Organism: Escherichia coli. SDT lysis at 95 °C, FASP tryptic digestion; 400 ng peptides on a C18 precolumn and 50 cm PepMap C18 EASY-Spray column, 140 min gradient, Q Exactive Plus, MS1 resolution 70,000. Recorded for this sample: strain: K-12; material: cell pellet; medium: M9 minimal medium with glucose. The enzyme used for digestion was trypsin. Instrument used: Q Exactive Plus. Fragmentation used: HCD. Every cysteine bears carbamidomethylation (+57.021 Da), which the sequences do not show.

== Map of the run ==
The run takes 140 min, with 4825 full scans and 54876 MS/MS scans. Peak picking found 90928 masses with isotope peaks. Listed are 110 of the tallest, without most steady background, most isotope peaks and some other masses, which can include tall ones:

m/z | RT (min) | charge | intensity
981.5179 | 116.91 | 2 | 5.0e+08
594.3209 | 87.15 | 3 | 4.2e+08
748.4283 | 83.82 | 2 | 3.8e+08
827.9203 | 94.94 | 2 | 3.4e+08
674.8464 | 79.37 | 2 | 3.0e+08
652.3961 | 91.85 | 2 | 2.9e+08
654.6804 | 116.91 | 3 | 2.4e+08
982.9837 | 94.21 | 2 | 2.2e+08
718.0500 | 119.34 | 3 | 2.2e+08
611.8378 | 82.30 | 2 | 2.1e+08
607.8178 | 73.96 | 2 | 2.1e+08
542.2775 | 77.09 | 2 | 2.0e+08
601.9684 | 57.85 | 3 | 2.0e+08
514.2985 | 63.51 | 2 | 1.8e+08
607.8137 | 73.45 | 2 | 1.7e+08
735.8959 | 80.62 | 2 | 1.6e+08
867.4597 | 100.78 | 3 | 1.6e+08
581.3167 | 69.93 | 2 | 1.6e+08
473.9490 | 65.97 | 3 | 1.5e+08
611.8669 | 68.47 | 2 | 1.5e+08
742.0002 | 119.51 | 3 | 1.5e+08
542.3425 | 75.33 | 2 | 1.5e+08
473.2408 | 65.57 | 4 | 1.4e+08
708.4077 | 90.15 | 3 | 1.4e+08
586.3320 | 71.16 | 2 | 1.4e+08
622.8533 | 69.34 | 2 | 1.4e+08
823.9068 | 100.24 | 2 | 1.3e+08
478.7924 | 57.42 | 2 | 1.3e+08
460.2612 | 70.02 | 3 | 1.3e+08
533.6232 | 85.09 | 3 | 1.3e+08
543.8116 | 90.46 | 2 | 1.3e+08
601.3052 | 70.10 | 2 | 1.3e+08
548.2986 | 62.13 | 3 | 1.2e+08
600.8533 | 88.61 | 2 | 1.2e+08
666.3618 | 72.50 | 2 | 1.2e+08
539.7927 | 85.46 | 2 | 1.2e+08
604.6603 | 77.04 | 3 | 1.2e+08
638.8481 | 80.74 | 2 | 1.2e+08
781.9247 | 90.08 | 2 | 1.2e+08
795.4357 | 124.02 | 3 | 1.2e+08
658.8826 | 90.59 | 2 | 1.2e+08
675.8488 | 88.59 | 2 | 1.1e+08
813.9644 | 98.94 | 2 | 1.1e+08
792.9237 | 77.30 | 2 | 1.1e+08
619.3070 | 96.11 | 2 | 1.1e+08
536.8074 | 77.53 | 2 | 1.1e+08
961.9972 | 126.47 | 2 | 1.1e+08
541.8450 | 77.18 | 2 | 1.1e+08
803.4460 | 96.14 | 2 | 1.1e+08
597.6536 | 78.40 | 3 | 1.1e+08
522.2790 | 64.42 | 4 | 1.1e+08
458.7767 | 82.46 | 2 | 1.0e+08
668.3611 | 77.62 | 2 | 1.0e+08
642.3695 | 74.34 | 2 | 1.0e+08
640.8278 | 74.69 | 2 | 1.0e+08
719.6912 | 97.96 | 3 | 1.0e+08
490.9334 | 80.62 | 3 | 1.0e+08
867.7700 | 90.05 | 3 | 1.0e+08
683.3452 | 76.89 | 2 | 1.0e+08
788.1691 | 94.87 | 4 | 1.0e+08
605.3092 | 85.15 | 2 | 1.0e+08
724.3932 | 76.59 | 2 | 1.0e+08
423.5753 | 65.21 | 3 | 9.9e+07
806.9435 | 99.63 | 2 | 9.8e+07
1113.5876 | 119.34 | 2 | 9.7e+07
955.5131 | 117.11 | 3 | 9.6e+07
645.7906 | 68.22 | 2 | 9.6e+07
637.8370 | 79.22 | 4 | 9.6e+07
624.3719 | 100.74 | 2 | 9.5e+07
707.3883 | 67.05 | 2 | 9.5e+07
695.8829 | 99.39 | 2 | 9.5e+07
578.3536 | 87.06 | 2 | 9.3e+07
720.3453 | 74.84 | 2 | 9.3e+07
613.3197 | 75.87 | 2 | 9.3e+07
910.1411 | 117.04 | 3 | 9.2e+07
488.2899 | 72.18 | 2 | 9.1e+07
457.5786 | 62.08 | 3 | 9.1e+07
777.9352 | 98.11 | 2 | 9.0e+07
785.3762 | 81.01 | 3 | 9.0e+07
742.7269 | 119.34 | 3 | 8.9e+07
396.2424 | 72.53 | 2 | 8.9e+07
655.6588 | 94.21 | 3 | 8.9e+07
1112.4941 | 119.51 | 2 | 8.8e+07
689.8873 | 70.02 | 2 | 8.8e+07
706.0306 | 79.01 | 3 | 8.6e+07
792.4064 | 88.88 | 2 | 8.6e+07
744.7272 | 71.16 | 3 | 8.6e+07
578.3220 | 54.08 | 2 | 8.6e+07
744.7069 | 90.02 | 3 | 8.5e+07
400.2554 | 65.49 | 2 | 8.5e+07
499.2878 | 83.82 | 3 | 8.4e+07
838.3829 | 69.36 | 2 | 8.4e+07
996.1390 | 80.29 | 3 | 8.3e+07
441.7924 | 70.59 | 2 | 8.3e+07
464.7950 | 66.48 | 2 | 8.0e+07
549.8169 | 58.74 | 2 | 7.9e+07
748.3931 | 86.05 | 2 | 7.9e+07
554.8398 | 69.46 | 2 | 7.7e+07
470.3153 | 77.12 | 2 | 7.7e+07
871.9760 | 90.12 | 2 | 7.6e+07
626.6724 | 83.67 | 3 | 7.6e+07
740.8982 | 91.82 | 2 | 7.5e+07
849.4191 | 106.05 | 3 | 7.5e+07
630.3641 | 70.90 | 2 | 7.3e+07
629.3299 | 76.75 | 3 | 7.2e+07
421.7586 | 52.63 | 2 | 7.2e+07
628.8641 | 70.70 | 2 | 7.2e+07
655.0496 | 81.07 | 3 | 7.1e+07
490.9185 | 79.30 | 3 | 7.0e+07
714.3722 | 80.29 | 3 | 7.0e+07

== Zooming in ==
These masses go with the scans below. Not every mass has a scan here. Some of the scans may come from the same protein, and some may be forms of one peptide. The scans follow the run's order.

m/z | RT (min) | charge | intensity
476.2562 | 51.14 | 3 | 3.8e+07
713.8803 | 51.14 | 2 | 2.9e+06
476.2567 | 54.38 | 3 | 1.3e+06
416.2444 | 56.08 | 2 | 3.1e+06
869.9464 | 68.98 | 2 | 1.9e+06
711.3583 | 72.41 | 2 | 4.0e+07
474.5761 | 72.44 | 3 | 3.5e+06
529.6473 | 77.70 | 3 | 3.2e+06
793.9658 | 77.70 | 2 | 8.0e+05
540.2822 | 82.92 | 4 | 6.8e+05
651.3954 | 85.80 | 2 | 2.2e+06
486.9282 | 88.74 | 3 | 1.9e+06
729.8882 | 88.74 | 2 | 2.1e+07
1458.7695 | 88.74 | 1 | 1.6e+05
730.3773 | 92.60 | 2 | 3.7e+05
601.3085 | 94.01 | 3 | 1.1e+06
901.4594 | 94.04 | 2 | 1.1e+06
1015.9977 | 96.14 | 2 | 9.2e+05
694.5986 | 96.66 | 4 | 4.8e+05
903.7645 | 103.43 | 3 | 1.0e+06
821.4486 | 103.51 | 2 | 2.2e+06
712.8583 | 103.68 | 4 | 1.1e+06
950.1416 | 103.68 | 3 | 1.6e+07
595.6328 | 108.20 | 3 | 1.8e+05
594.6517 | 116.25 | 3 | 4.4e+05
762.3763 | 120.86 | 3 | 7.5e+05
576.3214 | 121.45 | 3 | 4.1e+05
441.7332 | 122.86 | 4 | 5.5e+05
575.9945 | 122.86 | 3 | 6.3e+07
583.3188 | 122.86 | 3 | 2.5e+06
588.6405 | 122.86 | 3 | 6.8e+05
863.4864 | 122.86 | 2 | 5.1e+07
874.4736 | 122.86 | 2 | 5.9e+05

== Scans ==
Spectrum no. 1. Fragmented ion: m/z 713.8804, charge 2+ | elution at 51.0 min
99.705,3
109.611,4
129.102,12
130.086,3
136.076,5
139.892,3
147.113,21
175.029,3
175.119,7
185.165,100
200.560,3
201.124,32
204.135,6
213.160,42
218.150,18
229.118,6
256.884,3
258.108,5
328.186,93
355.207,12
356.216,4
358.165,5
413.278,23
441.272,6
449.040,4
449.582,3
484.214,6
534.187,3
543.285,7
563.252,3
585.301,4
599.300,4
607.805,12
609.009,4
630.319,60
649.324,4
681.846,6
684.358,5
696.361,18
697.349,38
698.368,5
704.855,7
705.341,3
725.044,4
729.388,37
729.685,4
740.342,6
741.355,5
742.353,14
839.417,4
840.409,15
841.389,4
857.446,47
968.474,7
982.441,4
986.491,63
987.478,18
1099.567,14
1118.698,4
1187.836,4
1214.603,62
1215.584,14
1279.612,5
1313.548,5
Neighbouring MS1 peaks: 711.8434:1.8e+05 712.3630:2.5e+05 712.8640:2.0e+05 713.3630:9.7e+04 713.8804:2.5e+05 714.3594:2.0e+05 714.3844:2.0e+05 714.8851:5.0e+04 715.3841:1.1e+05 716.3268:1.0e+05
Assigned peaks: y1-H2O = 129.102 | y1-NH3 = 130.086 | y1 = 147.113 | a2 = 185.165 | y2-NH3 = 201.124 | b2 = 213.160 | y2 = 218.150 | internal-DI = 229.118 | internal-EQ = 258.108 | b3 = 328.186 | y3 = 355.207 | a4 = 413.278 | b4 = 441.272 | y5 = 543.285 | y11-NH3(2+) = 599.300 | y11(2+) = 607.805 | y6 = 630.319 | b6 = 698.368 | y7 = 729.388 | y8-NH3 = 840.409 | y8 = 857.446 | y9-H2O = 968.474 | y9 = 986.491 | y10 = 1099.567 | y11 = 1214.603
Suggested sequence: LVDIEQVSSTHAK (0.99)
Protein: DNA-directed RNA polymerase subunit alpha (rpoA, P0A7Z6)

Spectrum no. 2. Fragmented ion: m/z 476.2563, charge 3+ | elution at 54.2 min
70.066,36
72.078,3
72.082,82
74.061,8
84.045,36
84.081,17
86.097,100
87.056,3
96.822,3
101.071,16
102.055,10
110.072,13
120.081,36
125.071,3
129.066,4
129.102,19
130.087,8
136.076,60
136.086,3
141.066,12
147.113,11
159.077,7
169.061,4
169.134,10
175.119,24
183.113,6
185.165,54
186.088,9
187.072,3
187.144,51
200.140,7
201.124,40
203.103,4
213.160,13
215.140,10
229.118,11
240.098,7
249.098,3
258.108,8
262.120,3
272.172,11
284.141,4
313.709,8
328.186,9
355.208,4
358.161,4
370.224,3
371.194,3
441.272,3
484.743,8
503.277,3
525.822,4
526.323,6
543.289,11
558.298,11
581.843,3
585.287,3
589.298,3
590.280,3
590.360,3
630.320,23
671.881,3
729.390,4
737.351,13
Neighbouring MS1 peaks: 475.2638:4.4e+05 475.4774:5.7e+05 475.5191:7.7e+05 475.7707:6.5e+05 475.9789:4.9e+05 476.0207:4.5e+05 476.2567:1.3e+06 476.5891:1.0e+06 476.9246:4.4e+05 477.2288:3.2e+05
Same neutral mass as scan 1, in a different charge state, but 3 min later. Recurring here: that scan's b2, b3, b4, y1, y3, y5, y6 and y7.
Assigned peaks: immonium V = 72.082 | y1(2+) = 74.061 | immonium E-H2O = 84.045 | immonium K-NH3 = 84.081 | immonium L/I = 86.097 | immonium Q = 101.071 | immonium E = 102.055 | immonium H = 110.072 | y1-H2O = 129.102 | y1-NH3 = 130.087 | y1 = 147.113 | a2 = 185.165 | y2-H2O = 200.140 | y2-NH3 = 201.124 | b2 = 213.160 | internal-DI = 229.118 | internal-EQ-H2O = 240.098 | internal-EQ = 258.108 | b3 = 328.186 | y3 = 355.208 | internal-DIE = 358.161 | internal-IEQ = 371.194 | b4 = 441.272 | y9-H2O(2+) = 484.743 | y5 = 543.289 | y6 = 630.320 | y7 = 729.390
Suggested sequence: LVDIEQVSSTHAK (0.99)
Protein: DNA-directed RNA polymerase subunit alpha (rpoA, P0A7Z6)

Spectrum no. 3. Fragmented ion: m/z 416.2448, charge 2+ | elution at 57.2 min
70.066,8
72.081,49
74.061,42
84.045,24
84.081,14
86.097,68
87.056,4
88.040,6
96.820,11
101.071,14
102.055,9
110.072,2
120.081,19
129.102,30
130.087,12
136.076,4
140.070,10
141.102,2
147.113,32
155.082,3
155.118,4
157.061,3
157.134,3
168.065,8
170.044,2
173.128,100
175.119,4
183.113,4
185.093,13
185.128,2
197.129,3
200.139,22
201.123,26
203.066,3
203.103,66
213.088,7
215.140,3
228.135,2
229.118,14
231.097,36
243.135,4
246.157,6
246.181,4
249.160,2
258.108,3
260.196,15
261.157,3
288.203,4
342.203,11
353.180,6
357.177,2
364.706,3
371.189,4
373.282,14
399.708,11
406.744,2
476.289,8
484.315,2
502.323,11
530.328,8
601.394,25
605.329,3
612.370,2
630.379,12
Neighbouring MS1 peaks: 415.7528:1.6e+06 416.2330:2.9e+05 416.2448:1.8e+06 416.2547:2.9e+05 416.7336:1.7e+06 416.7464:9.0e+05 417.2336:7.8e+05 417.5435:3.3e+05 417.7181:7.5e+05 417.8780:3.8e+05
Assigned peaks: immonium V = 72.081 | a1 = 74.061 | immonium E-H2O = 84.045 | immonium K-NH3 = 84.081 | immonium L/I = 86.097 | immonium E = 102.055 | y1-H2O = 129.102 | y1-NH3 = 130.087 | y1 = 147.113 | internal-EV-CO = 201.123 | a2 = 203.103 | b2-H2O = 213.088 | internal-EL-CO = 215.140 | internal-EV = 229.118 | b2 = 231.097 | internal-EL = 243.135 | y2 = 260.196 | internal-VEL = 342.203 | y3 = 373.282 | y4-H2O = 484.315 | y4 = 502.323 | y5 = 601.394
Suggested sequence: TEVELLK (0.99)
Protein: DNA-directed RNA polymerase subunit alpha (rpoA, P0A7Z6)

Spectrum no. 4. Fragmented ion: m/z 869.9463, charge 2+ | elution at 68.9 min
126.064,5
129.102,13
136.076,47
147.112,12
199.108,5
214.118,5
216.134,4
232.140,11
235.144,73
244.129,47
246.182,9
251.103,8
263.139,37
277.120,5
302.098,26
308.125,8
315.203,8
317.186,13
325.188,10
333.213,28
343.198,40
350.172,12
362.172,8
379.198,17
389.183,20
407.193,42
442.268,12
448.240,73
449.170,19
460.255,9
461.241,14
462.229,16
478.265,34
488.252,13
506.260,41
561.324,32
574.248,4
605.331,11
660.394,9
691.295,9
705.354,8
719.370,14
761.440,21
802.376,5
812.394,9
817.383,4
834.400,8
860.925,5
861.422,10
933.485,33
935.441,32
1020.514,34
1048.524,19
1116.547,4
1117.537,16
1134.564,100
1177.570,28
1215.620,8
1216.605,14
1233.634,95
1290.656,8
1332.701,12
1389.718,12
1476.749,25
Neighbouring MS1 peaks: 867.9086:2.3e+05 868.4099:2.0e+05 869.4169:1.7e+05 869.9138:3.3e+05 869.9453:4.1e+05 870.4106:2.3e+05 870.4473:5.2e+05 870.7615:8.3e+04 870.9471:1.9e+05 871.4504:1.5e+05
Assigned peaks: no assignments
Suggested sequence: unassigned

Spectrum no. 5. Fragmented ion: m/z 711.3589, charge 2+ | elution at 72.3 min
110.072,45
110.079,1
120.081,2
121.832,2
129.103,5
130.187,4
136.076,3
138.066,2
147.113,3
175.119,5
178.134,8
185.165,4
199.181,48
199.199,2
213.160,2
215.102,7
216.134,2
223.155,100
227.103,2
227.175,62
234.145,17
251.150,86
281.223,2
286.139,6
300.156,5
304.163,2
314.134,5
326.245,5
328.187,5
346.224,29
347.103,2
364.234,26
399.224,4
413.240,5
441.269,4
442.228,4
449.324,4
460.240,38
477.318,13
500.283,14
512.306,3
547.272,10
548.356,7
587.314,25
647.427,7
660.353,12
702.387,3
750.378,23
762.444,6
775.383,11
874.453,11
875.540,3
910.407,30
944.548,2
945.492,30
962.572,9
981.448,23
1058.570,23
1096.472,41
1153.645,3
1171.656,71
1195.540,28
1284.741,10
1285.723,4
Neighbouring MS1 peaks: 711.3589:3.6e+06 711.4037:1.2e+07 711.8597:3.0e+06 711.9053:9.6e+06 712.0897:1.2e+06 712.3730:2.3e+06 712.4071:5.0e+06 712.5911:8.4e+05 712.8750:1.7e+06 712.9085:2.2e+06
Assigned peaks: immonium Y = 136.076 | y1 = 175.119 | a2 = 199.181 | b2 = 227.175 | internal-VDA = 286.139 | y2 = 304.163 | b3 = 326.245 | internal-LVD = 328.187 | internal-DAC = 347.103 | internal-LVDA = 399.224 | b4 = 441.269 | y4 = 500.283 | b5 = 512.306 | y5 = 587.314 | y6 = 750.378 | y7 = 910.407 | y8 = 981.448 | y9 = 1096.472 | y10 = 1195.540
Suggested sequence: LLVDACYSPVER (0.99)
Protein: DNA-directed RNA polymerase subunit alpha (rpoA, P0A7Z6)
Looks chimeric with: HILIAVDLSPESK [z=2] - y1 = 147.113 | y2 = 234.145 | b2 = 251.150 | b3 = 364.234 | y4 = 460.240 | b4 = 477.318 | y5 = 547.272 | b5 = 548.356 | b6 = 647.427 | y6 = 660.353 | y7 = 775.383 | y8 = 874.453 | b8 = 875.540 | y9 = 945.492 | b9 = 962.572 | y10 = 1058.570 | y11 = 1171.656 | y12 = 1284.741

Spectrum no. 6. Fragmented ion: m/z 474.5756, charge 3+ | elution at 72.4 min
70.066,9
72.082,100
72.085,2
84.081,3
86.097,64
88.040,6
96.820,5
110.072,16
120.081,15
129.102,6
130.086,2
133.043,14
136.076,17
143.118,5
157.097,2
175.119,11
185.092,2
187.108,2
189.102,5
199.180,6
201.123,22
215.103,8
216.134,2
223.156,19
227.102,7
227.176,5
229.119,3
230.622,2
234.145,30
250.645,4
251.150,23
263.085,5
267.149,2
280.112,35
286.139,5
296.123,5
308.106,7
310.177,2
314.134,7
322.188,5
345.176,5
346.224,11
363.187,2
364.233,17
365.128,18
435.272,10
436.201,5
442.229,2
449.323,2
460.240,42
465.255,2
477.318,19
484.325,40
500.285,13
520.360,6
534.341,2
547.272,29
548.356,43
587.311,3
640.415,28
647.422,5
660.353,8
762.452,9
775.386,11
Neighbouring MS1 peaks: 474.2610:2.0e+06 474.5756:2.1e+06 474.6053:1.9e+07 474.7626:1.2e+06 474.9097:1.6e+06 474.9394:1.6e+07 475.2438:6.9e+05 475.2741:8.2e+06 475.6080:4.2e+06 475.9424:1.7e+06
Same neutral mass as scan 5, at another charge and at about the same time. Recurring here: scan 5's b2, y1, y4 and y5.
Assigned peaks: immonium P = 70.066 | immonium V = 72.082 | immonium L/I = 86.097 | immonium D = 88.040 | immonium C(cam) = 133.043 | immonium Y = 136.076 | y1 = 175.119 | a2 = 199.180 | b2 = 227.176 | y4(2+) = 250.645 | internal-VDA = 286.139 | y4 = 500.285 | y5 = 587.311
Suggested sequence: LLVDACYSPVER (0.85)
Protein: DNA-directed RNA polymerase subunit alpha (rpoA, P0A7Z6)
Looks chimeric with: HILIAVDLSPESK [z=3] - y2 = 234.145 | b2 = 251.150 | y3 = 363.187 | b3 = 364.233 | y4 = 460.240 | b4 = 477.318 | y5 = 547.272 | b5 = 548.356 | b6 = 647.422 | y6 = 660.353 | b7 = 762.452 | y7 = 775.386

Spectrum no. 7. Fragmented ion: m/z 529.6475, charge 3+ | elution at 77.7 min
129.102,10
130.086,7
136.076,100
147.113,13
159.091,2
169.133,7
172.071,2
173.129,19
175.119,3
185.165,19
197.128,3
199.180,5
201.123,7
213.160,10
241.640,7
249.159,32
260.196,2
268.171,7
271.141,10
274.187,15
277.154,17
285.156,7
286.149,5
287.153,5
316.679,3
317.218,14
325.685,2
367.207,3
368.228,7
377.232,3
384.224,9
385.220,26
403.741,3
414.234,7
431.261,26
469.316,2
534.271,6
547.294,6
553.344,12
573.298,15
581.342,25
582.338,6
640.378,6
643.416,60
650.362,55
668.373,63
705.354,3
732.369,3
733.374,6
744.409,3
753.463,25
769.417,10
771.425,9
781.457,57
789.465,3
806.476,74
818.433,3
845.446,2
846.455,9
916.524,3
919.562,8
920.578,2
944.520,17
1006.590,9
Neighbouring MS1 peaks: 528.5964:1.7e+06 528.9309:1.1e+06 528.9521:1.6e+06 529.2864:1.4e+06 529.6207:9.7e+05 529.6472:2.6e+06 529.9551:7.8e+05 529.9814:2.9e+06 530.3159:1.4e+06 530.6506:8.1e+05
Assigned peaks: y1-H2O = 129.102 | y1-NH3 = 130.086 | immonium Y = 136.076 | y1 = 147.113 | internal-VP-CO = 169.133 | internal-NG = 172.071 | internal-SI-CO = 173.129 | internal-LV-CO = 185.165 | internal-VP = 197.128 | internal-SI = 201.123 | internal-LV = 213.160 | b4(2+) = 241.640 | internal-IY-CO = 249.159 | y2 = 260.196 | internal-VNG = 271.141 | internal-IY = 277.154 | internal-NGI = 285.156 | b2 = 286.149 | y3 = 317.218 | b6-H2O(2+) = 325.685 | b3-H2O = 367.207 | internal-LVNG = 384.224 | b3 = 385.220 | y7(2+) = 403.741 | y4-NH3 = 414.234 | y4 = 431.261 | a5 = 553.344 | b5 = 581.342 | a6 = 640.378 | y6 = 643.416 | b6-H2O = 650.362 | b6 = 668.373 | a7 = 753.463 | b7 = 781.457 | y7 = 806.476 | a8 = 916.524 | y8 = 919.562 | b8 = 944.520 | y9 = 1006.590
Suggested sequence: ERVPVSIYLVNGIK (0.99)
Protein: RNA-binding protein Hfq (hfq, P0A6X5)

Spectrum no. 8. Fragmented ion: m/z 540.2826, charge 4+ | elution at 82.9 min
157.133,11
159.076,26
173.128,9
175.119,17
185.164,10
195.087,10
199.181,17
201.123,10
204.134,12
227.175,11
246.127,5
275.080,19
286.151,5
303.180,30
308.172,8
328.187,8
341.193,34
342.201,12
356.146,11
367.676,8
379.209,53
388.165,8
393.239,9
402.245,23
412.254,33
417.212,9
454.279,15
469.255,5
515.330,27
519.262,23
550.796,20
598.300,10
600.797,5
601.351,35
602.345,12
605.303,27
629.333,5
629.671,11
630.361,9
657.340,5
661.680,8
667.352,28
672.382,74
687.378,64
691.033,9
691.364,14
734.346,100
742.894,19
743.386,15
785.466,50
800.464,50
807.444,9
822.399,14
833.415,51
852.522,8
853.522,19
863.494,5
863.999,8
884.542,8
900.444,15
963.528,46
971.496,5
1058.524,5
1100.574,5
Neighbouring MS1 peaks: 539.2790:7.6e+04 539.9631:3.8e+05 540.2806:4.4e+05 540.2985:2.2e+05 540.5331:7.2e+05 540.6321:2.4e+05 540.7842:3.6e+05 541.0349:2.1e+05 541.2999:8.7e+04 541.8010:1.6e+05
Assigned peaks: b2 = 159.076 | y1 = 175.119 | y2-NH3 = 286.151 | y2 = 303.180 | internal-DLV = 328.187 | internal-NCL = 388.165 | y3 = 402.245 | y4 = 515.330 | y9(2+) = 550.796 | b11(2+) = 598.300 | y16(3+) = 629.333 | y16(3+) isotope = 629.671 | y5 = 630.361 | y17(3+) = 667.352 | y6 = 687.378 | y18(3+) = 691.033 | y18(3+) isotope = 691.364 | y13(2+) = 742.894 | y7 = 800.464 | b15(2+) = 822.399 | y15(2+) = 863.494 | y15(2+) isotope = 863.999 | y8 = 963.528 | b10 = 1058.524 | y9 = 1100.574
Suggested sequence: SANCLKAEAIHYIGDLVQR (0.99)
Protein: DNA-directed RNA polymerase subunit alpha (rpoA, P0A7Z6)
Looks chimeric with: HGLAPEEVLAFIHGK [z=3] - b2 = 195.087 | y2 = 204.134 | b3 = 308.172 | y3 = 341.193 | b4 = 379.209 | y4 = 454.279 | b6 = 605.303 | y6 = 672.382 | b7 = 734.346 | y7 = 785.466 | b8 = 833.415 | y8 = 884.542

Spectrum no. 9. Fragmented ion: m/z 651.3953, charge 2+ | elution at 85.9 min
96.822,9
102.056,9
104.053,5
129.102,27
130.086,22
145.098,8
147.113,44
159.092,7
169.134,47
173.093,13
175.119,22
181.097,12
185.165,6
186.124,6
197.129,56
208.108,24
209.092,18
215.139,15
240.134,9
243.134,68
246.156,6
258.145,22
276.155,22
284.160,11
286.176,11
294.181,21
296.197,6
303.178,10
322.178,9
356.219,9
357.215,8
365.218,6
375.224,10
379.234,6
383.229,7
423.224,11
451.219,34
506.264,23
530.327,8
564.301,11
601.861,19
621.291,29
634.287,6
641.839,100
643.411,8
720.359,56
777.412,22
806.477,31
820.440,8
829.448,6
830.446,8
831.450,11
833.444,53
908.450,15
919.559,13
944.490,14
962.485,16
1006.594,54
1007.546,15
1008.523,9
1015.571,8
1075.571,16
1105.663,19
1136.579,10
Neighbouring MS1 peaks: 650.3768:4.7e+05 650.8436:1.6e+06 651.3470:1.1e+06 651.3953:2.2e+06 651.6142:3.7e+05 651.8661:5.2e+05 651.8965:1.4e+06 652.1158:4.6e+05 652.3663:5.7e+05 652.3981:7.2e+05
Compared with scan 7, this peptide measures about 285.14 Da lighter. The peaks in common include scan 7's y1, y6, y7, y8 and y9. Shifted by that mass: that scan's b5 to 296.197 (b3 here), b6 to 383.229 (b4 here).
Assigned peaks: y1-H2O = 129.102 | y1-NH3 = 130.086 | y1 = 147.113 | a2 = 169.134 | b2 = 197.129 | internal-PVS = 284.160 | b3 = 296.197 | b4-H2O = 365.218 | b4 = 383.229 | y5 = 530.327 | y11(2+) = 601.861 | y6 = 643.411 | y7 = 806.477 | y8 = 919.559 | y9 = 1006.594 | y10 = 1105.663
Suggested sequence: VPVSIYLVNGIK (0.99)
Protein: RNA-binding protein Hfq (hfq, P0A6X5)
Looks chimeric with: QPLELVDMVEK [z=2] - y2 = 276.155 | y3 = 375.224 | y4 = 506.264 | y5 = 621.291 | y6 = 720.359 | y7 = 833.444 | y8 = 962.485 | y9 = 1075.571

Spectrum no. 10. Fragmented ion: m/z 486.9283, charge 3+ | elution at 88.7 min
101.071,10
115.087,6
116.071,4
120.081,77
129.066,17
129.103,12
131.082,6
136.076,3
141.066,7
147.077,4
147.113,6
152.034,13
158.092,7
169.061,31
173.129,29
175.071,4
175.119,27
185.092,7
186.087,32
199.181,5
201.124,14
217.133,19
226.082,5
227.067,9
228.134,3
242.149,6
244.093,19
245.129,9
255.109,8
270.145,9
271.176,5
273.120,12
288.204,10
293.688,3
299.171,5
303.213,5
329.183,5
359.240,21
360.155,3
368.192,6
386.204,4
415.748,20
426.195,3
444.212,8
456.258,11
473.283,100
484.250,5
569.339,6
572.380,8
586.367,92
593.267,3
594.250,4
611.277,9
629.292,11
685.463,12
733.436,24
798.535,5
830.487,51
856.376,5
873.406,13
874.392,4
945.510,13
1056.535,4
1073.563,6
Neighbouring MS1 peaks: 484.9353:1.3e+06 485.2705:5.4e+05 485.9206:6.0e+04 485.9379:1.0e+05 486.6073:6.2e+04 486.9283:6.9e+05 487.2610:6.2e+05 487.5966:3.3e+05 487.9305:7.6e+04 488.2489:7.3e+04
Assigned peaks: immonium Q = 101.071 | immonium F = 120.081 | a2 = 158.092 | b2-NH3 = 169.061 | internal-SL-CO = 173.129 | y1 = 175.119 | b2 = 186.087 | internal-SL = 201.124 | internal-PF-CO = 217.133 | internal-LN = 228.134 | internal-LQ = 242.149 | internal-QD = 244.093 | internal-PF = 245.129 | b3-H2O = 255.109 | y2-NH3 = 271.176 | b3 = 273.120 | y2 = 288.204 | y5(2+) = 293.688 | internal-LNA = 299.171 | internal-QSL = 329.183 | y3 = 359.240 | internal-DPF = 360.155 | b4-H2O = 368.192 | b4 = 386.204 | y7(2+) = 415.748 | internal-SLQD = 444.212 | y4-NH3 = 456.258 | y4 = 473.283 | y5-NH3 = 569.339 | y5 = 586.367 | b6-H2O = 611.277 | b6 = 629.292 | y6 = 733.436 | y7 = 830.487 | b8-NH3 = 856.376 | b8 = 873.406 | y8 = 945.510
Suggested sequence: GQSLQDPFLNALR (0.99)
Protein: RNA-binding protein Hfq (hfq, P0A6X5)

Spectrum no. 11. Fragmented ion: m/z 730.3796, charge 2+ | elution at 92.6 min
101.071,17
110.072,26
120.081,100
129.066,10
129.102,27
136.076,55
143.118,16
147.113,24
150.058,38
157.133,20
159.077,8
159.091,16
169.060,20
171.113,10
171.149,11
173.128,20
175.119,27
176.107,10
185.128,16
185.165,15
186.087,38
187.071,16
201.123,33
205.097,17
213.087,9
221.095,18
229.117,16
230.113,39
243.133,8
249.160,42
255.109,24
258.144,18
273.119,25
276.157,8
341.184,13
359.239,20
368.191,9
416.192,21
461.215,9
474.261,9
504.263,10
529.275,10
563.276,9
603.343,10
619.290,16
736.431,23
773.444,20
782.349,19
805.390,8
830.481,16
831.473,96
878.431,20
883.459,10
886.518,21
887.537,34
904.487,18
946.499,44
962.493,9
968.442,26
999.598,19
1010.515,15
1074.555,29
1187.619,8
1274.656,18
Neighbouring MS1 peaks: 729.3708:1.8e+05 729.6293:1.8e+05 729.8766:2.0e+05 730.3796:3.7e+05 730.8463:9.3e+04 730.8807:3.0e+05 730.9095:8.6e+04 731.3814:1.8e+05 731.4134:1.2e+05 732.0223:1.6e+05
Relative to scan 10, the neutral mass is about 0.98 Da heavier. Shared peaks include that scan's b2, b3, y1 and y3. Moved by the same mass: scan 10's y4 to 474.261, y7 to 831.473, y8 to 946.499.
Assigned peaks: immonium Q = 101.071 | immonium F = 120.081 | b2-NH3 = 169.060 | y1 = 175.119 | b2 = 186.087 | b3-H2O = 255.109 | b3 = 273.119 | y3 = 359.239 | b4-H2O = 368.191 | y4 = 474.261 | y9-NH3(2+) = 529.275 | y7 = 831.473 | y8 = 946.499 | y9 = 1074.555 | y10 = 1187.619 | y11 = 1274.656
Suggested sequence: GQSLQDPFLN[+0.9840]ALR (0.99)
Protein: RNA-binding protein Hfq (hfq, P0A6X5)

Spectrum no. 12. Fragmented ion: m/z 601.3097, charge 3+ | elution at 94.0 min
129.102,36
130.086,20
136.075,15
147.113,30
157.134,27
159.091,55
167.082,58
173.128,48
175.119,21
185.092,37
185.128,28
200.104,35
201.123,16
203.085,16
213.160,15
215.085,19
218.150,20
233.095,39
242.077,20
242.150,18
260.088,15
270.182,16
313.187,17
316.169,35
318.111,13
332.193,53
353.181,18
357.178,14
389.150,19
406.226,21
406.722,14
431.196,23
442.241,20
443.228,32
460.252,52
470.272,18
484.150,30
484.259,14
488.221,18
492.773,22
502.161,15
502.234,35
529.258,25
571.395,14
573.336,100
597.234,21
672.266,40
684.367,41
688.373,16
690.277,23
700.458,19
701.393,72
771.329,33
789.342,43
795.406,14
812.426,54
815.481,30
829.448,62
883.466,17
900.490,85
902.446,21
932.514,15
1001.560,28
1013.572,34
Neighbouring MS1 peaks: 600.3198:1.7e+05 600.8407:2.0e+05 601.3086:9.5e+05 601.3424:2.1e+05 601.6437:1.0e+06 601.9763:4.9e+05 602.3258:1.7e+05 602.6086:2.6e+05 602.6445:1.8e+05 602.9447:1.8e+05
Assigned peaks: y1-H2O = 129.102 | y1-NH3 = 130.086 | y1 = 147.113 | internal-LA-CO = 157.134 | internal-LA = 185.128 | internal-AQ = 200.104 | y2-NH3 = 201.123 | internal-VL = 213.160 | y2 = 218.150 | a2 = 233.095 | internal-N[+0.9840]GS-H2O = 242.077 | internal-QL = 242.150 | internal-N[+0.9840]GS = 260.088 | internal-LGV = 270.182 | internal-LAQ = 313.187 | y3 = 332.193 | y4-H2O = 442.241 | y4-NH3 = 443.228 | y4 = 460.252 | b5-H2O = 502.161 | y5 = 573.336 | b7-H2O = 672.266 | y6-NH3 = 684.367 | b7 = 690.277 | y6 = 701.393 | b8-H2O = 771.329 | b8 = 789.342 | y7-NH3 = 812.426 | y7 = 829.448 | y8-NH3 = 883.466 | y8 = 900.490 | y9 = 1013.572
Suggested sequence: EMN[+0.9840]GSLGVLAQQLQNAK (0.90)
Protein: Uncharacterized protein YiaF (yiaF, P0ADK2)

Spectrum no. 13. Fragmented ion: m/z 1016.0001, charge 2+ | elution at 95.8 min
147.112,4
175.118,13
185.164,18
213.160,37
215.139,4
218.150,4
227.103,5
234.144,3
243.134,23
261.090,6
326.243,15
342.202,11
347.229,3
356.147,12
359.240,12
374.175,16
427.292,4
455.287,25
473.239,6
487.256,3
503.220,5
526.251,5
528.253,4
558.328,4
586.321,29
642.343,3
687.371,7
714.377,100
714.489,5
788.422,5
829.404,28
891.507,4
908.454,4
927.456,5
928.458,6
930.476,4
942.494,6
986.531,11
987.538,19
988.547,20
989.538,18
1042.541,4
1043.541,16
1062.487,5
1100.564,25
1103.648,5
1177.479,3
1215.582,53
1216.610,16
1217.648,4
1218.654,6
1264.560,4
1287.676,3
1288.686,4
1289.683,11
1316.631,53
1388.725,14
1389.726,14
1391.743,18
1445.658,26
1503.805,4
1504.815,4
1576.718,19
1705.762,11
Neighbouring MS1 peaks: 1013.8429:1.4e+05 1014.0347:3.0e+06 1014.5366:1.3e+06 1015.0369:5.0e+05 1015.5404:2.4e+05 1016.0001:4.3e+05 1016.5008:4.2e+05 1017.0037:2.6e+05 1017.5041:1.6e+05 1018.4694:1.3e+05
Assigned peaks: y1 = 175.118 | a2 = 185.164 | b2 = 213.160 | internal-TI = 215.139 | internal-PE = 227.103 | internal-IE = 243.134 | internal-EM = 261.090 | b3 = 326.243 | internal-VIE = 342.202 | internal-PEE = 356.147 | y3 = 359.240 | internal-IEM = 374.175 | a4 = 427.292 | b4 = 455.287 | internal-VIEM = 473.239 | internal-IEME = 503.220 | a5 = 558.328 | b5 = 586.321 | y6 = 714.377 | y7 = 829.404 | y8 = 942.494 | y9 = 1043.541 | y10 = 1100.564 | y11 = 1215.582 | y12 = 1316.631 | y13 = 1445.658 | y14 = 1576.718 | y15 = 1705.762
Suggested sequence: LVIEMETN[+0.9840]GTIDPEEAIR (0.99)
Protein: DNA-directed RNA polymerase subunit alpha (rpoA, P0A7Z6)

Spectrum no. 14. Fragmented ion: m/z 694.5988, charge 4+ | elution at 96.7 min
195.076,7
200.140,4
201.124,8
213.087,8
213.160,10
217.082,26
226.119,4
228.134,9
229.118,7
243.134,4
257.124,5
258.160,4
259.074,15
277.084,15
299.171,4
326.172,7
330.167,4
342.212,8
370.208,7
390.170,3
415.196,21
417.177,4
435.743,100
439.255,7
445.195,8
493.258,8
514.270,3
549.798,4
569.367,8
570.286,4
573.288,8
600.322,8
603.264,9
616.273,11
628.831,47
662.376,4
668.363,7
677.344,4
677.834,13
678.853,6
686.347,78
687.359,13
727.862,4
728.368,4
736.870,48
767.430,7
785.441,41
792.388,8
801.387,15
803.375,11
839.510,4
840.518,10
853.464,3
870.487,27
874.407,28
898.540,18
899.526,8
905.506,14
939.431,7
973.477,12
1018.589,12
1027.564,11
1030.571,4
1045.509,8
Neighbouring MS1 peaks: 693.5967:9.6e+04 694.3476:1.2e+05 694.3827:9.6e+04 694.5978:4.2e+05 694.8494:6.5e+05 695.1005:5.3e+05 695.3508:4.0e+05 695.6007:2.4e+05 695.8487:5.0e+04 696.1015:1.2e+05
Assigned peaks: internal-DL-CO = 201.124 | internal-DP = 213.087 | internal-LV = 213.160 | b2 = 217.082 | internal-DL = 229.118 | internal-IE = 243.134 | internal-EM[+15.9949]-H2O = 259.074 | internal-EM[+15.9949] = 277.084 | internal-IDP = 326.172 | b3 = 330.167 | internal-IEM[+15.9949] = 390.170 | y7(2+) = 435.743 | b4 = 445.195 | y8(2+) = 493.258 | y9(2+) = 549.798 | b5 = 573.288 | y10(2+) = 600.322 | y11(2+) = 628.831 | b6-H2O = 668.363 | y12-H2O(2+) = 677.344 | y12-NH3(2+) = 677.834 | y12(2+) = 686.347 | y13-H2O(2+) = 727.862 | y13-H2O(2+) isotope = 728.368 | y13(2+) = 736.870 | b7-H2O = 767.430 | b7 = 785.441 | y14-H2O(2+) = 792.388 | y14(2+) = 801.387 | y7-NH3 = 853.464 | y7 = 870.487 | y16(2+) = 939.431 | b9 = 1027.564 | y18(2+) = 1045.509
Suggested sequence: TDLDKLVIEM[+15.9949]ETN[+0.9840]GTIDPEEAIRR (0.99)
Protein: DNA-directed RNA polymerase subunit alpha (rpoA, P0A7Z6)

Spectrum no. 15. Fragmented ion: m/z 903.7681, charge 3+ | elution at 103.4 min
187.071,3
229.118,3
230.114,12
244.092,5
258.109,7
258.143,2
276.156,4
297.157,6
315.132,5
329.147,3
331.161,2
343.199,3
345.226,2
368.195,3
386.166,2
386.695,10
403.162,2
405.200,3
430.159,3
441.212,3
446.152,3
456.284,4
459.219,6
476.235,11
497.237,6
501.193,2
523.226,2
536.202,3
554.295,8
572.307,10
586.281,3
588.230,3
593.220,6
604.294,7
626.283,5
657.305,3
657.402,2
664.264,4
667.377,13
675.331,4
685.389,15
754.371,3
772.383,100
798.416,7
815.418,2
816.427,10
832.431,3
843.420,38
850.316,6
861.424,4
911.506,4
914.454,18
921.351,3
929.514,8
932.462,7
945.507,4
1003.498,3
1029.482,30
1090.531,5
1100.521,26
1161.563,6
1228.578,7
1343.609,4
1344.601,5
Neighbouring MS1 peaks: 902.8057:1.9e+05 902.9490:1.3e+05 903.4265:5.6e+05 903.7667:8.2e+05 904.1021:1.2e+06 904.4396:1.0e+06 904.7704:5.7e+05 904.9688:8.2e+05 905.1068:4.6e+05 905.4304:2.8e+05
Assigned peaks: no assignments
Suggested sequence: unassigned
Some peaks fit a peptide that may have been co-isolated: EVVEEAYAADPEMIASAACDIQAVR [z=3] - b2 = 229.118 | y3 = 345.226 | b6 = 657.305 | y7 = 861.424 | y8 = 932.462 | y9 = 1003.498 | y10 = 1090.531 | y11 = 1161.563

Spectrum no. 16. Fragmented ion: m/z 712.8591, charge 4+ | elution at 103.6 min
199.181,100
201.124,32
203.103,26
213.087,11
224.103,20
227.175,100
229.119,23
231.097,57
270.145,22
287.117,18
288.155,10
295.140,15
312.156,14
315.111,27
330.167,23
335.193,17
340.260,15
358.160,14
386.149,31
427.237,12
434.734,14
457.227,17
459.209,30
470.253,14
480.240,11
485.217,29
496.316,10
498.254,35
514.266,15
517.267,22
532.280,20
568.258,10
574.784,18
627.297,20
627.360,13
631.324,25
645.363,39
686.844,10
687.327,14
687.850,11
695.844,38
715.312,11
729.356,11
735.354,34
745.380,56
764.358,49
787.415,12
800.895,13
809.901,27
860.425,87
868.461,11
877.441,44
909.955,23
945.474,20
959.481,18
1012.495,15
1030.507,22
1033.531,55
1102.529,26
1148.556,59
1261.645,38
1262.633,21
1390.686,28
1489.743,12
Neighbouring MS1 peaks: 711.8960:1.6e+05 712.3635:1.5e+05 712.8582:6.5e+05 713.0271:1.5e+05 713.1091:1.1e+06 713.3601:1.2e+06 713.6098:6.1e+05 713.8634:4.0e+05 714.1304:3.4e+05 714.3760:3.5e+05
Assigned peaks: a2 = 199.181 | internal-LS = 201.124 | internal-TE-CO = 203.103 | internal-TE-H2O = 213.087 | b2 = 227.175 | internal-EV = 229.119 | internal-TE = 231.097 | internal-LSS-H2O = 270.145 | internal-LSS = 288.155 | internal-VTE-H2O = 312.156 | internal-PGC = 315.111 | internal-VTE = 330.167 | y3 = 335.193 | b3 = 340.260 | internal-EVE = 358.160 | internal-PGCA = 386.149 | internal-VEID = 457.227 | internal-TEVE = 459.209 | y4-H2O = 480.240 | internal-PGCAV = 485.217 | b5-H2O = 496.316 | y4 = 498.254 | y9(2+) = 517.267 | y10(2+) = 574.784 | y5 = 627.297 | b6-H2O = 627.360 | y11(2+) = 631.324 | b6 = 645.363 | y12-H2O(2+) = 686.844 | y12-NH3(2+) = 687.327 | y12(2+) = 695.844 | y20(3+) = 735.354 | y13(2+) = 745.380 | y6 = 764.358 | y14-H2O(2+) = 800.895 | y14(2+) = 809.901 | y15(2+) = 860.425 | y7 = 877.441 | y16(2+) = 909.955 | y17(2+) = 945.474 | b10-H2O = 1012.495 | b10 = 1030.507 | y9 = 1033.531 | y20(2+) = 1102.529 | y10 = 1148.556 | y11 = 1261.645 | y12 = 1390.686 | y13 = 1489.743
Suggested sequence: ILLSSMPGCAVTEVEIDGVLHEYSTK (0.99)
Protein: DNA-directed RNA polymerase subunit alpha (rpoA, P0A7Z6)

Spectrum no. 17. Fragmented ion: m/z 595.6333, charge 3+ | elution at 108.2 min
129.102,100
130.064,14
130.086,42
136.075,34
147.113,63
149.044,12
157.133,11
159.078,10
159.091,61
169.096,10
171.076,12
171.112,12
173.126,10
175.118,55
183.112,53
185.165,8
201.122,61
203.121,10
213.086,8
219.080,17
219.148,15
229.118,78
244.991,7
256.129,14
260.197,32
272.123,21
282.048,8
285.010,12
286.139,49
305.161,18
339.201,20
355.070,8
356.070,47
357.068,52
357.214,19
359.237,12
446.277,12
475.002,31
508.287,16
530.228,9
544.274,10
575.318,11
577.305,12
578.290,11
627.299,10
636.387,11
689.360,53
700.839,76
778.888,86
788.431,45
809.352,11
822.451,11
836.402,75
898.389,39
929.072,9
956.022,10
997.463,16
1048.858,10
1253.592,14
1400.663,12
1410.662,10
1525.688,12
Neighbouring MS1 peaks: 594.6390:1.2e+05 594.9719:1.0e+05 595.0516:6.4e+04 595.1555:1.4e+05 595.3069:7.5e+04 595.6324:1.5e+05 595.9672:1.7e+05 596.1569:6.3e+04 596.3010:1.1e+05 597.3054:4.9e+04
Assigned peaks: no assignments
Suggested sequence: no peptide assigned

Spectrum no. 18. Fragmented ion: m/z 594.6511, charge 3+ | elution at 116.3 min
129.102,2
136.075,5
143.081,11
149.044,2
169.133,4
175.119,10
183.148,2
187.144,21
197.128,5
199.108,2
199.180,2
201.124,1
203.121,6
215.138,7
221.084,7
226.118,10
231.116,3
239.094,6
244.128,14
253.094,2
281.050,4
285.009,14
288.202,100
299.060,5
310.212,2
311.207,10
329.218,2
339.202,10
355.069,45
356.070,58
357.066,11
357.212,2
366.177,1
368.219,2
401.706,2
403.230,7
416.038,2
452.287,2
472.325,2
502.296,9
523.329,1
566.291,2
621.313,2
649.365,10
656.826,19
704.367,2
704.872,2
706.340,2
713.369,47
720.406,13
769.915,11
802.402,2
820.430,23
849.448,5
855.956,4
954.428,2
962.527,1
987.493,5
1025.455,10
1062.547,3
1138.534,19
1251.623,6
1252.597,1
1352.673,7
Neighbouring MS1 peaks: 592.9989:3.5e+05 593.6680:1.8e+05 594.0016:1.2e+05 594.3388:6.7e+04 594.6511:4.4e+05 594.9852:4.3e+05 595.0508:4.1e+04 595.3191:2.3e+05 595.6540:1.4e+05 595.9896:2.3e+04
Assigned peaks: b2 = 143.081 | y1 = 175.119 | internal-TI-CO = 187.144 | internal-TI-H2O = 197.128 | internal-TI = 215.138 | b3-H2O = 226.118 | b3 = 244.128 | y2 = 288.202 | a4 = 329.218 | b4-H2O = 339.202 | b4 = 357.212 | y3 = 403.230 | b5-H2O = 452.287 | y4 = 502.296 | b6-H2O = 523.329 | y10(2+) = 621.313 | y5 = 649.365 | y11(2+) = 656.826 | y12-H2O(2+) = 704.367 | y12-H2O(2+) isotope = 704.872 | y12(2+) = 713.369 | y6 = 720.406 | y13(2+) = 769.915 | b8-H2O = 802.402 | y7 = 849.448 | y15(2+) = 855.956 | y8 = 962.527 | b10 = 1062.547
Suggested sequence: AATILAEQLEAFVDLR + a sodium ion in place of a proton (+21.982 Da) (site open) (0.90)
Protein: DNA-directed RNA polymerase subunit alpha (rpoA, P0A7Z6)

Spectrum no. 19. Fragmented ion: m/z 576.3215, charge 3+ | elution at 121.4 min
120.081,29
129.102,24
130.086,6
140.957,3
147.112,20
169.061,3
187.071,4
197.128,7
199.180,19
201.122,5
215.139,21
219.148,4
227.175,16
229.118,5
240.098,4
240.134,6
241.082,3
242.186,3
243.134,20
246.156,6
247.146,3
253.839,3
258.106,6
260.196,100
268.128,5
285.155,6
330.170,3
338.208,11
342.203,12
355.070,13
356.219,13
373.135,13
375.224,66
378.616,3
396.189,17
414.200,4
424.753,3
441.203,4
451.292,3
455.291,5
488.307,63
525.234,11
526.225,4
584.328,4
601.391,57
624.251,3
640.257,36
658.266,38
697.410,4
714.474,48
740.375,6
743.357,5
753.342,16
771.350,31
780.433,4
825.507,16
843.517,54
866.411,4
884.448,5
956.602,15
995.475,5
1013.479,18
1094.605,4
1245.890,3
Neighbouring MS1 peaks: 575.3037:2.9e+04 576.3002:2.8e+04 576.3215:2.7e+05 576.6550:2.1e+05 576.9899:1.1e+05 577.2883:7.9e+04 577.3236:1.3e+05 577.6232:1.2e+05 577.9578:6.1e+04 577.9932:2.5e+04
Assigned peaks: y1-H2O = 129.102 | y1-NH3 = 130.086 | y1 = 147.112 | b2-H2O = 169.061 | b2 = 187.071 | internal-IL-CO = 199.180 | internal-DI-CO = 201.122 | internal-LE-CO = 215.139 | internal-IL = 227.175 | internal-DI = 229.118 | internal-QE-H2O = 240.098 | y2-H2O = 242.186 | internal-LE = 243.134 | internal-QE = 258.106 | y2 = 260.196 | b3-H2O = 268.128 | internal-GVQ = 285.155 | internal-ILE-H2O = 338.208 | internal-DIL = 342.203 | internal-ILE = 356.219 | internal-QED = 373.135 | y3 = 375.224 | b4-H2O = 396.189 | b4 = 414.200 | y4 = 488.307 | b5-H2O = 525.234 | y5 = 601.391 | b6-H2O = 640.257 | b6 = 658.266 | y6 = 714.474 | a7 = 743.357 | b7-H2O = 753.342 | b7 = 771.350 | y7-H2O = 825.507 | y7 = 843.517 | y8 = 956.602 | b9-H2O = 995.475 | b9 = 1013.479
Suggested sequence: EGVQEDILEILLN[+0.9840]LK (0.99)
Protein: DNA-directed RNA polymerase subunit alpha (rpoA, P0A7Z6)

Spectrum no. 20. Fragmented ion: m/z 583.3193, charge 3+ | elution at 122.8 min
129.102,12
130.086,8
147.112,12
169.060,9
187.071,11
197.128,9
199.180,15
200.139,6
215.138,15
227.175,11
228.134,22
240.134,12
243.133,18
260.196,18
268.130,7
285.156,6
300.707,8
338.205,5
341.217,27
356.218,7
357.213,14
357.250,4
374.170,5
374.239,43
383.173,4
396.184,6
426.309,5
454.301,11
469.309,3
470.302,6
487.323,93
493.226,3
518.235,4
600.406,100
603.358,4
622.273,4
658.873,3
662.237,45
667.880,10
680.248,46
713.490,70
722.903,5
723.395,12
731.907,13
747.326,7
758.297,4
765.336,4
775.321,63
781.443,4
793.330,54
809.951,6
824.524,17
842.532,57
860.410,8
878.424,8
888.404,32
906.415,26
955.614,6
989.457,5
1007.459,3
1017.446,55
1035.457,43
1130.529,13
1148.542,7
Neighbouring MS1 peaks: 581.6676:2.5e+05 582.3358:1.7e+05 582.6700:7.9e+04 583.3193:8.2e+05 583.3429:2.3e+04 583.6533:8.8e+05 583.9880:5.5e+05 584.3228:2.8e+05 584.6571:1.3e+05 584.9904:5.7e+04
Relative to scan 19, this peptide measures about 20.99 Da heavier. Recurring here: that scan's b2, y1 and y2.
Assigned peaks: y1-H2O = 129.102 | y1-NH3 = 130.086 | y1 = 147.112 | b2-H2O = 169.060 | b2 = 187.071 | internal-IL-CO = 199.180 | internal-VQ-CO = 200.139 | internal-LE-CO = 215.138 | internal-IL = 227.175 | internal-VQ = 228.134 | internal-LE = 243.133 | y2 = 260.196 | b3-H2O = 268.130 | internal-GVQ = 285.156 | y5(2+) = 300.707 | internal-ILE-H2O = 338.205 | internal-LLN = 341.217 | internal-ILE = 356.218 | y3-NH3 = 357.213 | y6(2+) = 357.250 | y3 = 374.239 | b4-H2O = 396.184 | internal-ILLN = 454.301 | y8-H2O(2+) = 469.309 | y4 = 487.323 | internal-ED[+21.9819]IL = 493.226 | y5 = 600.406 | y10(2+) = 603.358 | y11-H2O(2+) = 658.873 | b6-H2O = 662.237 | y11(2+) = 667.880 | b6 = 680.248 | y6 = 713.490 | y12-H2O(2+) = 722.903 | y12-NH3(2+) = 723.395 | y12(2+) = 731.907 | a7 = 765.336 | b7-H2O = 775.321 | y13(2+) = 781.443 | b7 = 793.330 | y14(2+) = 809.951 | y7-H2O = 824.524 | y7 = 842.532 | a8 = 878.424 | b8-H2O = 888.404 | b8 = 906.415 | y8 = 955.614 | a9 = 1007.459 | b9-H2O = 1017.446 | b9 = 1035.457 | b10-H2O = 1130.529 | b10 = 1148.542
Suggested sequence: EGVQEDILEILLNLK with a sodium ion in place of a proton (+21.982 Da); the site is not settled (0.90)
Protein: DNA-directed RNA polymerase subunit alpha (rpoA, P0A7Z6)

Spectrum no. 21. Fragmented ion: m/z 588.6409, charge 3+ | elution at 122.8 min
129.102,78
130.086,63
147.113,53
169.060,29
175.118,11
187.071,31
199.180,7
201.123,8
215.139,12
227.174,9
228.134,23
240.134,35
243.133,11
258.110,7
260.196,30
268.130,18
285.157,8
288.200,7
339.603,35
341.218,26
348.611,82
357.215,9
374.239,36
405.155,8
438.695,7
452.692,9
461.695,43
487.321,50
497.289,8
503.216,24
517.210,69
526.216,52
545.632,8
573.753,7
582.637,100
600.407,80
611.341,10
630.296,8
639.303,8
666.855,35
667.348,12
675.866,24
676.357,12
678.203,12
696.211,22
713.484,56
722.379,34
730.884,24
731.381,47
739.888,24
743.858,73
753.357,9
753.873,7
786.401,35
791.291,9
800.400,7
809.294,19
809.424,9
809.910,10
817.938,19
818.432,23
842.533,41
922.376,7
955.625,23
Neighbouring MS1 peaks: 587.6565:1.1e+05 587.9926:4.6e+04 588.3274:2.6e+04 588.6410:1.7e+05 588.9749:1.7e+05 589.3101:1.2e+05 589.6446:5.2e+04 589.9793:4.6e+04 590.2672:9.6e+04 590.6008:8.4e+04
Compared with scan 20, the neutral mass is about 15.96 Da heavier. Shared peaks include that scan's y1, y2, y3, y4, y5, y6, y7 and y8. Shifted by that mass, divided by the ion's charge: that scan's b6 to 696.211, b7 to 809.294, b8 to 922.376, y10(2+) to 611.341, y11(2+) to 675.866.
Assigned peaks: y1-H2O = 129.102 | y1-NH3 = 130.086 | y1 = 147.113 | b2-H2O = 169.060 | b2 = 187.071 | internal-IL-CO = 199.180 | internal-LE-CO = 215.139 | internal-IL = 227.174 | internal-VQ = 228.134 | internal-LE = 243.133 | internal-QE = 258.110 | y2 = 260.196 | b3-H2O = 268.130 | internal-GVQ = 285.157 | internal-LLN = 341.218 | y3-NH3 = 357.215 | y3 = 374.239 | y4 = 487.321 | b5-NH3 = 526.216 | precursor-H2O(3+) = 582.637 | y5 = 600.407 | y10(2+) = 611.341 | y11-H2O(2+) = 666.855 | y11-NH3(2+) = 667.348 | y11(2+) = 675.866 | b6-H2O = 678.203 | b6 = 696.211 | y6 = 713.484 | y12-H2O(2+) = 730.884 | y12-NH3(2+) = 731.381 | y12(2+) = 739.888 | b7-H2O = 791.291 | b7 = 809.294 | y14-NH3(2+) = 809.424 | y14(2+) = 817.938 | y7 = 842.533 | b8 = 922.376 | y8 = 955.625
Suggested sequence: EGVQEDILEILLNLK with a calcium ion in place of two protons (+37.947 Da); the site is not settled (0.90)
Protein: DNA-directed RNA polymerase subunit alpha (rpoA, P0A7Z6)

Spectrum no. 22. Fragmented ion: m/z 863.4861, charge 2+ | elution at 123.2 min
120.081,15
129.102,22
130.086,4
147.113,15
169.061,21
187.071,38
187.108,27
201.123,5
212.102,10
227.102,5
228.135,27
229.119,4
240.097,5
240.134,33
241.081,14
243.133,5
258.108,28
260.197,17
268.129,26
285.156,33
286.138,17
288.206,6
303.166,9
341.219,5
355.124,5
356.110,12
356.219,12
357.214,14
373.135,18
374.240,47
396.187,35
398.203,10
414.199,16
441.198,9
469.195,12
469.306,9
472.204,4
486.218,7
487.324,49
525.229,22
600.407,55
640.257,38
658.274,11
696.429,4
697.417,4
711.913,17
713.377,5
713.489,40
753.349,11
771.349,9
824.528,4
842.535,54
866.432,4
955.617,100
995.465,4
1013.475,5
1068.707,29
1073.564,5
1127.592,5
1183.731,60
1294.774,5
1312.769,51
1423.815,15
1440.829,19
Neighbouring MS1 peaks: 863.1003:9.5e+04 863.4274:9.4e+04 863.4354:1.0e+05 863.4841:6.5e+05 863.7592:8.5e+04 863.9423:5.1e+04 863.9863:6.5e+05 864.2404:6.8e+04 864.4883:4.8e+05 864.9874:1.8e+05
Against scan 19, this peptide measures about 0.99 Da lighter. The peaks in common include that scan's b2, b4, b6, b7, b9, y1 and y2. Shifted by that mass: that scan's y3 to 374.240, y4 to 487.324, y5 to 600.407, y6 to 713.489, y7 to 842.535.
Assigned peaks: y1-H2O = 129.102 | y1-NH3 = 130.086 | y1 = 147.113 | b2-H2O = 169.061 | b2 = 187.071 | internal-DI-CO = 201.123 | internal-VQ = 228.135 | internal-DI = 229.119 | internal-QE-H2O = 240.097 | internal-LE = 243.133 | internal-QE = 258.108 | y2 = 260.197 | b3-H2O = 268.129 | internal-GVQ = 285.156 | b3 = 286.138 | internal-LLN = 341.219 | internal-QED-H2O = 355.124 | internal-ILE = 356.219 | y3-NH3 = 357.214 | internal-QED = 373.135 | y3 = 374.240 | b4-H2O = 396.187 | b4 = 414.199 | y8-H2O(2+) = 469.306 | internal-VQED = 472.204 | internal-QEDI = 486.218 | y4 = 487.324 | b5-H2O = 525.229 | y5 = 600.407 | b6-H2O = 640.257 | b6 = 658.274 | y12-H2O(2+) = 711.913 | y6 = 713.489 | b7-H2O = 753.349 | b7 = 771.349 | y7-H2O = 824.528 | y7 = 842.535 | b8-H2O = 866.432 | y8 = 955.617 | b9-H2O = 995.465 | b9 = 1013.475 | y9 = 1068.707 | y10 = 1183.731 | y11-H2O = 1294.774 | y11 = 1312.769 | y12-NH3 = 1423.815 | y12 = 1440.829
Suggested sequence: EGVQEDILEILLNLK (0.99)
Protein: DNA-directed RNA polymerase subunit alpha (rpoA, P0A7Z6)

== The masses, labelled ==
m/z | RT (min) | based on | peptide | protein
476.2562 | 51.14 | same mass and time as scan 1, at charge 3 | LVDIEQVSSTHAK | rpoA
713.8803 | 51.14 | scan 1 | LVDIEQVSSTHAK | rpoA
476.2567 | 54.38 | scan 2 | LVDIEQVSSTHAK | rpoA
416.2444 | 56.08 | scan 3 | TEVELLK | rpoA
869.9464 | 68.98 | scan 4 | unknown | -
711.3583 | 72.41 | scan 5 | LLVDACYSPVER | rpoA
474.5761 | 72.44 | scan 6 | LLVDACYSPVER | rpoA
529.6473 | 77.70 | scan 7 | ERVPVSIYLVNGIK | hfq
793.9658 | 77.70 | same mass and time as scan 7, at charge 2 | ERVPVSIYLVNGIK | hfq
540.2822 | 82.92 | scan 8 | SANCLKAEAIHYIGDLVQR | rpoA
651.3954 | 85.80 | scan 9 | VPVSIYLVNGIK | hfq
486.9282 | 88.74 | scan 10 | GQSLQDPFLNALR | hfq
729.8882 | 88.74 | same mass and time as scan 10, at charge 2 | GQSLQDPFLNALR | hfq
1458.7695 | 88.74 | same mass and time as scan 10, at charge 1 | GQSLQDPFLNALR | hfq
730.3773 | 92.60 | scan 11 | GQSLQDPFLN[+0.9840]ALR | hfq
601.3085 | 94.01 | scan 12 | EMN[+0.9840]GSLGVLAQQLQNAK | yiaF
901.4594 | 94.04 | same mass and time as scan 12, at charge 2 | EMN[+0.9840]GSLGVLAQQLQNAK | yiaF
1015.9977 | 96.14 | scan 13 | LVIEMETN[+0.9840]GTIDPEEAIR | rpoA
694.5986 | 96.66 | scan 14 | TDLDKLVIEM[+15.9949]ETN[+0.9840]GTIDPEEAIRR | rpoA
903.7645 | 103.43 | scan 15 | unknown | -
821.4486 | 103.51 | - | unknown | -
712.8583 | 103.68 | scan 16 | ILLSSMPGCAVTEVEIDGVLHEYSTK | rpoA
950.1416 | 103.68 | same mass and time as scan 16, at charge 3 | ILLSSMPGCAVTEVEIDGVLHEYSTK | rpoA
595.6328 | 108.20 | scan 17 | unknown | -
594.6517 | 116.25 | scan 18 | AATILAEQLEAFVDLR, carrying a sodium ion in place of a proton (+21.982 Da) at an undetermined site | rpoA
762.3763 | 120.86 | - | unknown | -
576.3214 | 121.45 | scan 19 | EGVQEDILEILLN[+0.9840]LK | rpoA
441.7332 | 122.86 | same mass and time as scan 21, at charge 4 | EGVQEDILEILLNLK with a calcium ion in place of two protons (+37.947 Da); the site is not settled | rpoA
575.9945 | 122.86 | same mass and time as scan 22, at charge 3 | EGVQEDILEILLNLK | rpoA
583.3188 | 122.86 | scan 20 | EGVQEDILEILLNLK and a sodium ion in place of a proton (+21.982 Da), position not fixed by the fragments | rpoA
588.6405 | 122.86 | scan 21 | EGVQEDILEILLNLK with a calcium ion in place of two protons (+37.947 Da); the site is not settled | rpoA
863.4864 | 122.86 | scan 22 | EGVQEDILEILLNLK | rpoA
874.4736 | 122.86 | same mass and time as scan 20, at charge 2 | EGVQEDILEILLNLK plus a sodium ion in place of a proton (+21.982 Da), site not determined | rpoA

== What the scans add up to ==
- Scans 1, 2, 3, 5, 6, 8, 13, 14, 16, 18, 19, 20, 21 and 22: 9 peptides of DNA-directed RNA polymerase subunit alpha (rpoA, P0A7Z6). These scans cover residues 13-25, 46-86, 171-182, 196-235 and 266-291 of its 329 residues.
- Scans 7, 9, 10 and 11: 3 peptides of RNA-binding protein Hfq (hfq, P0A6X5). These scans cover residues 4-16 and 18-31 of its 102 residues.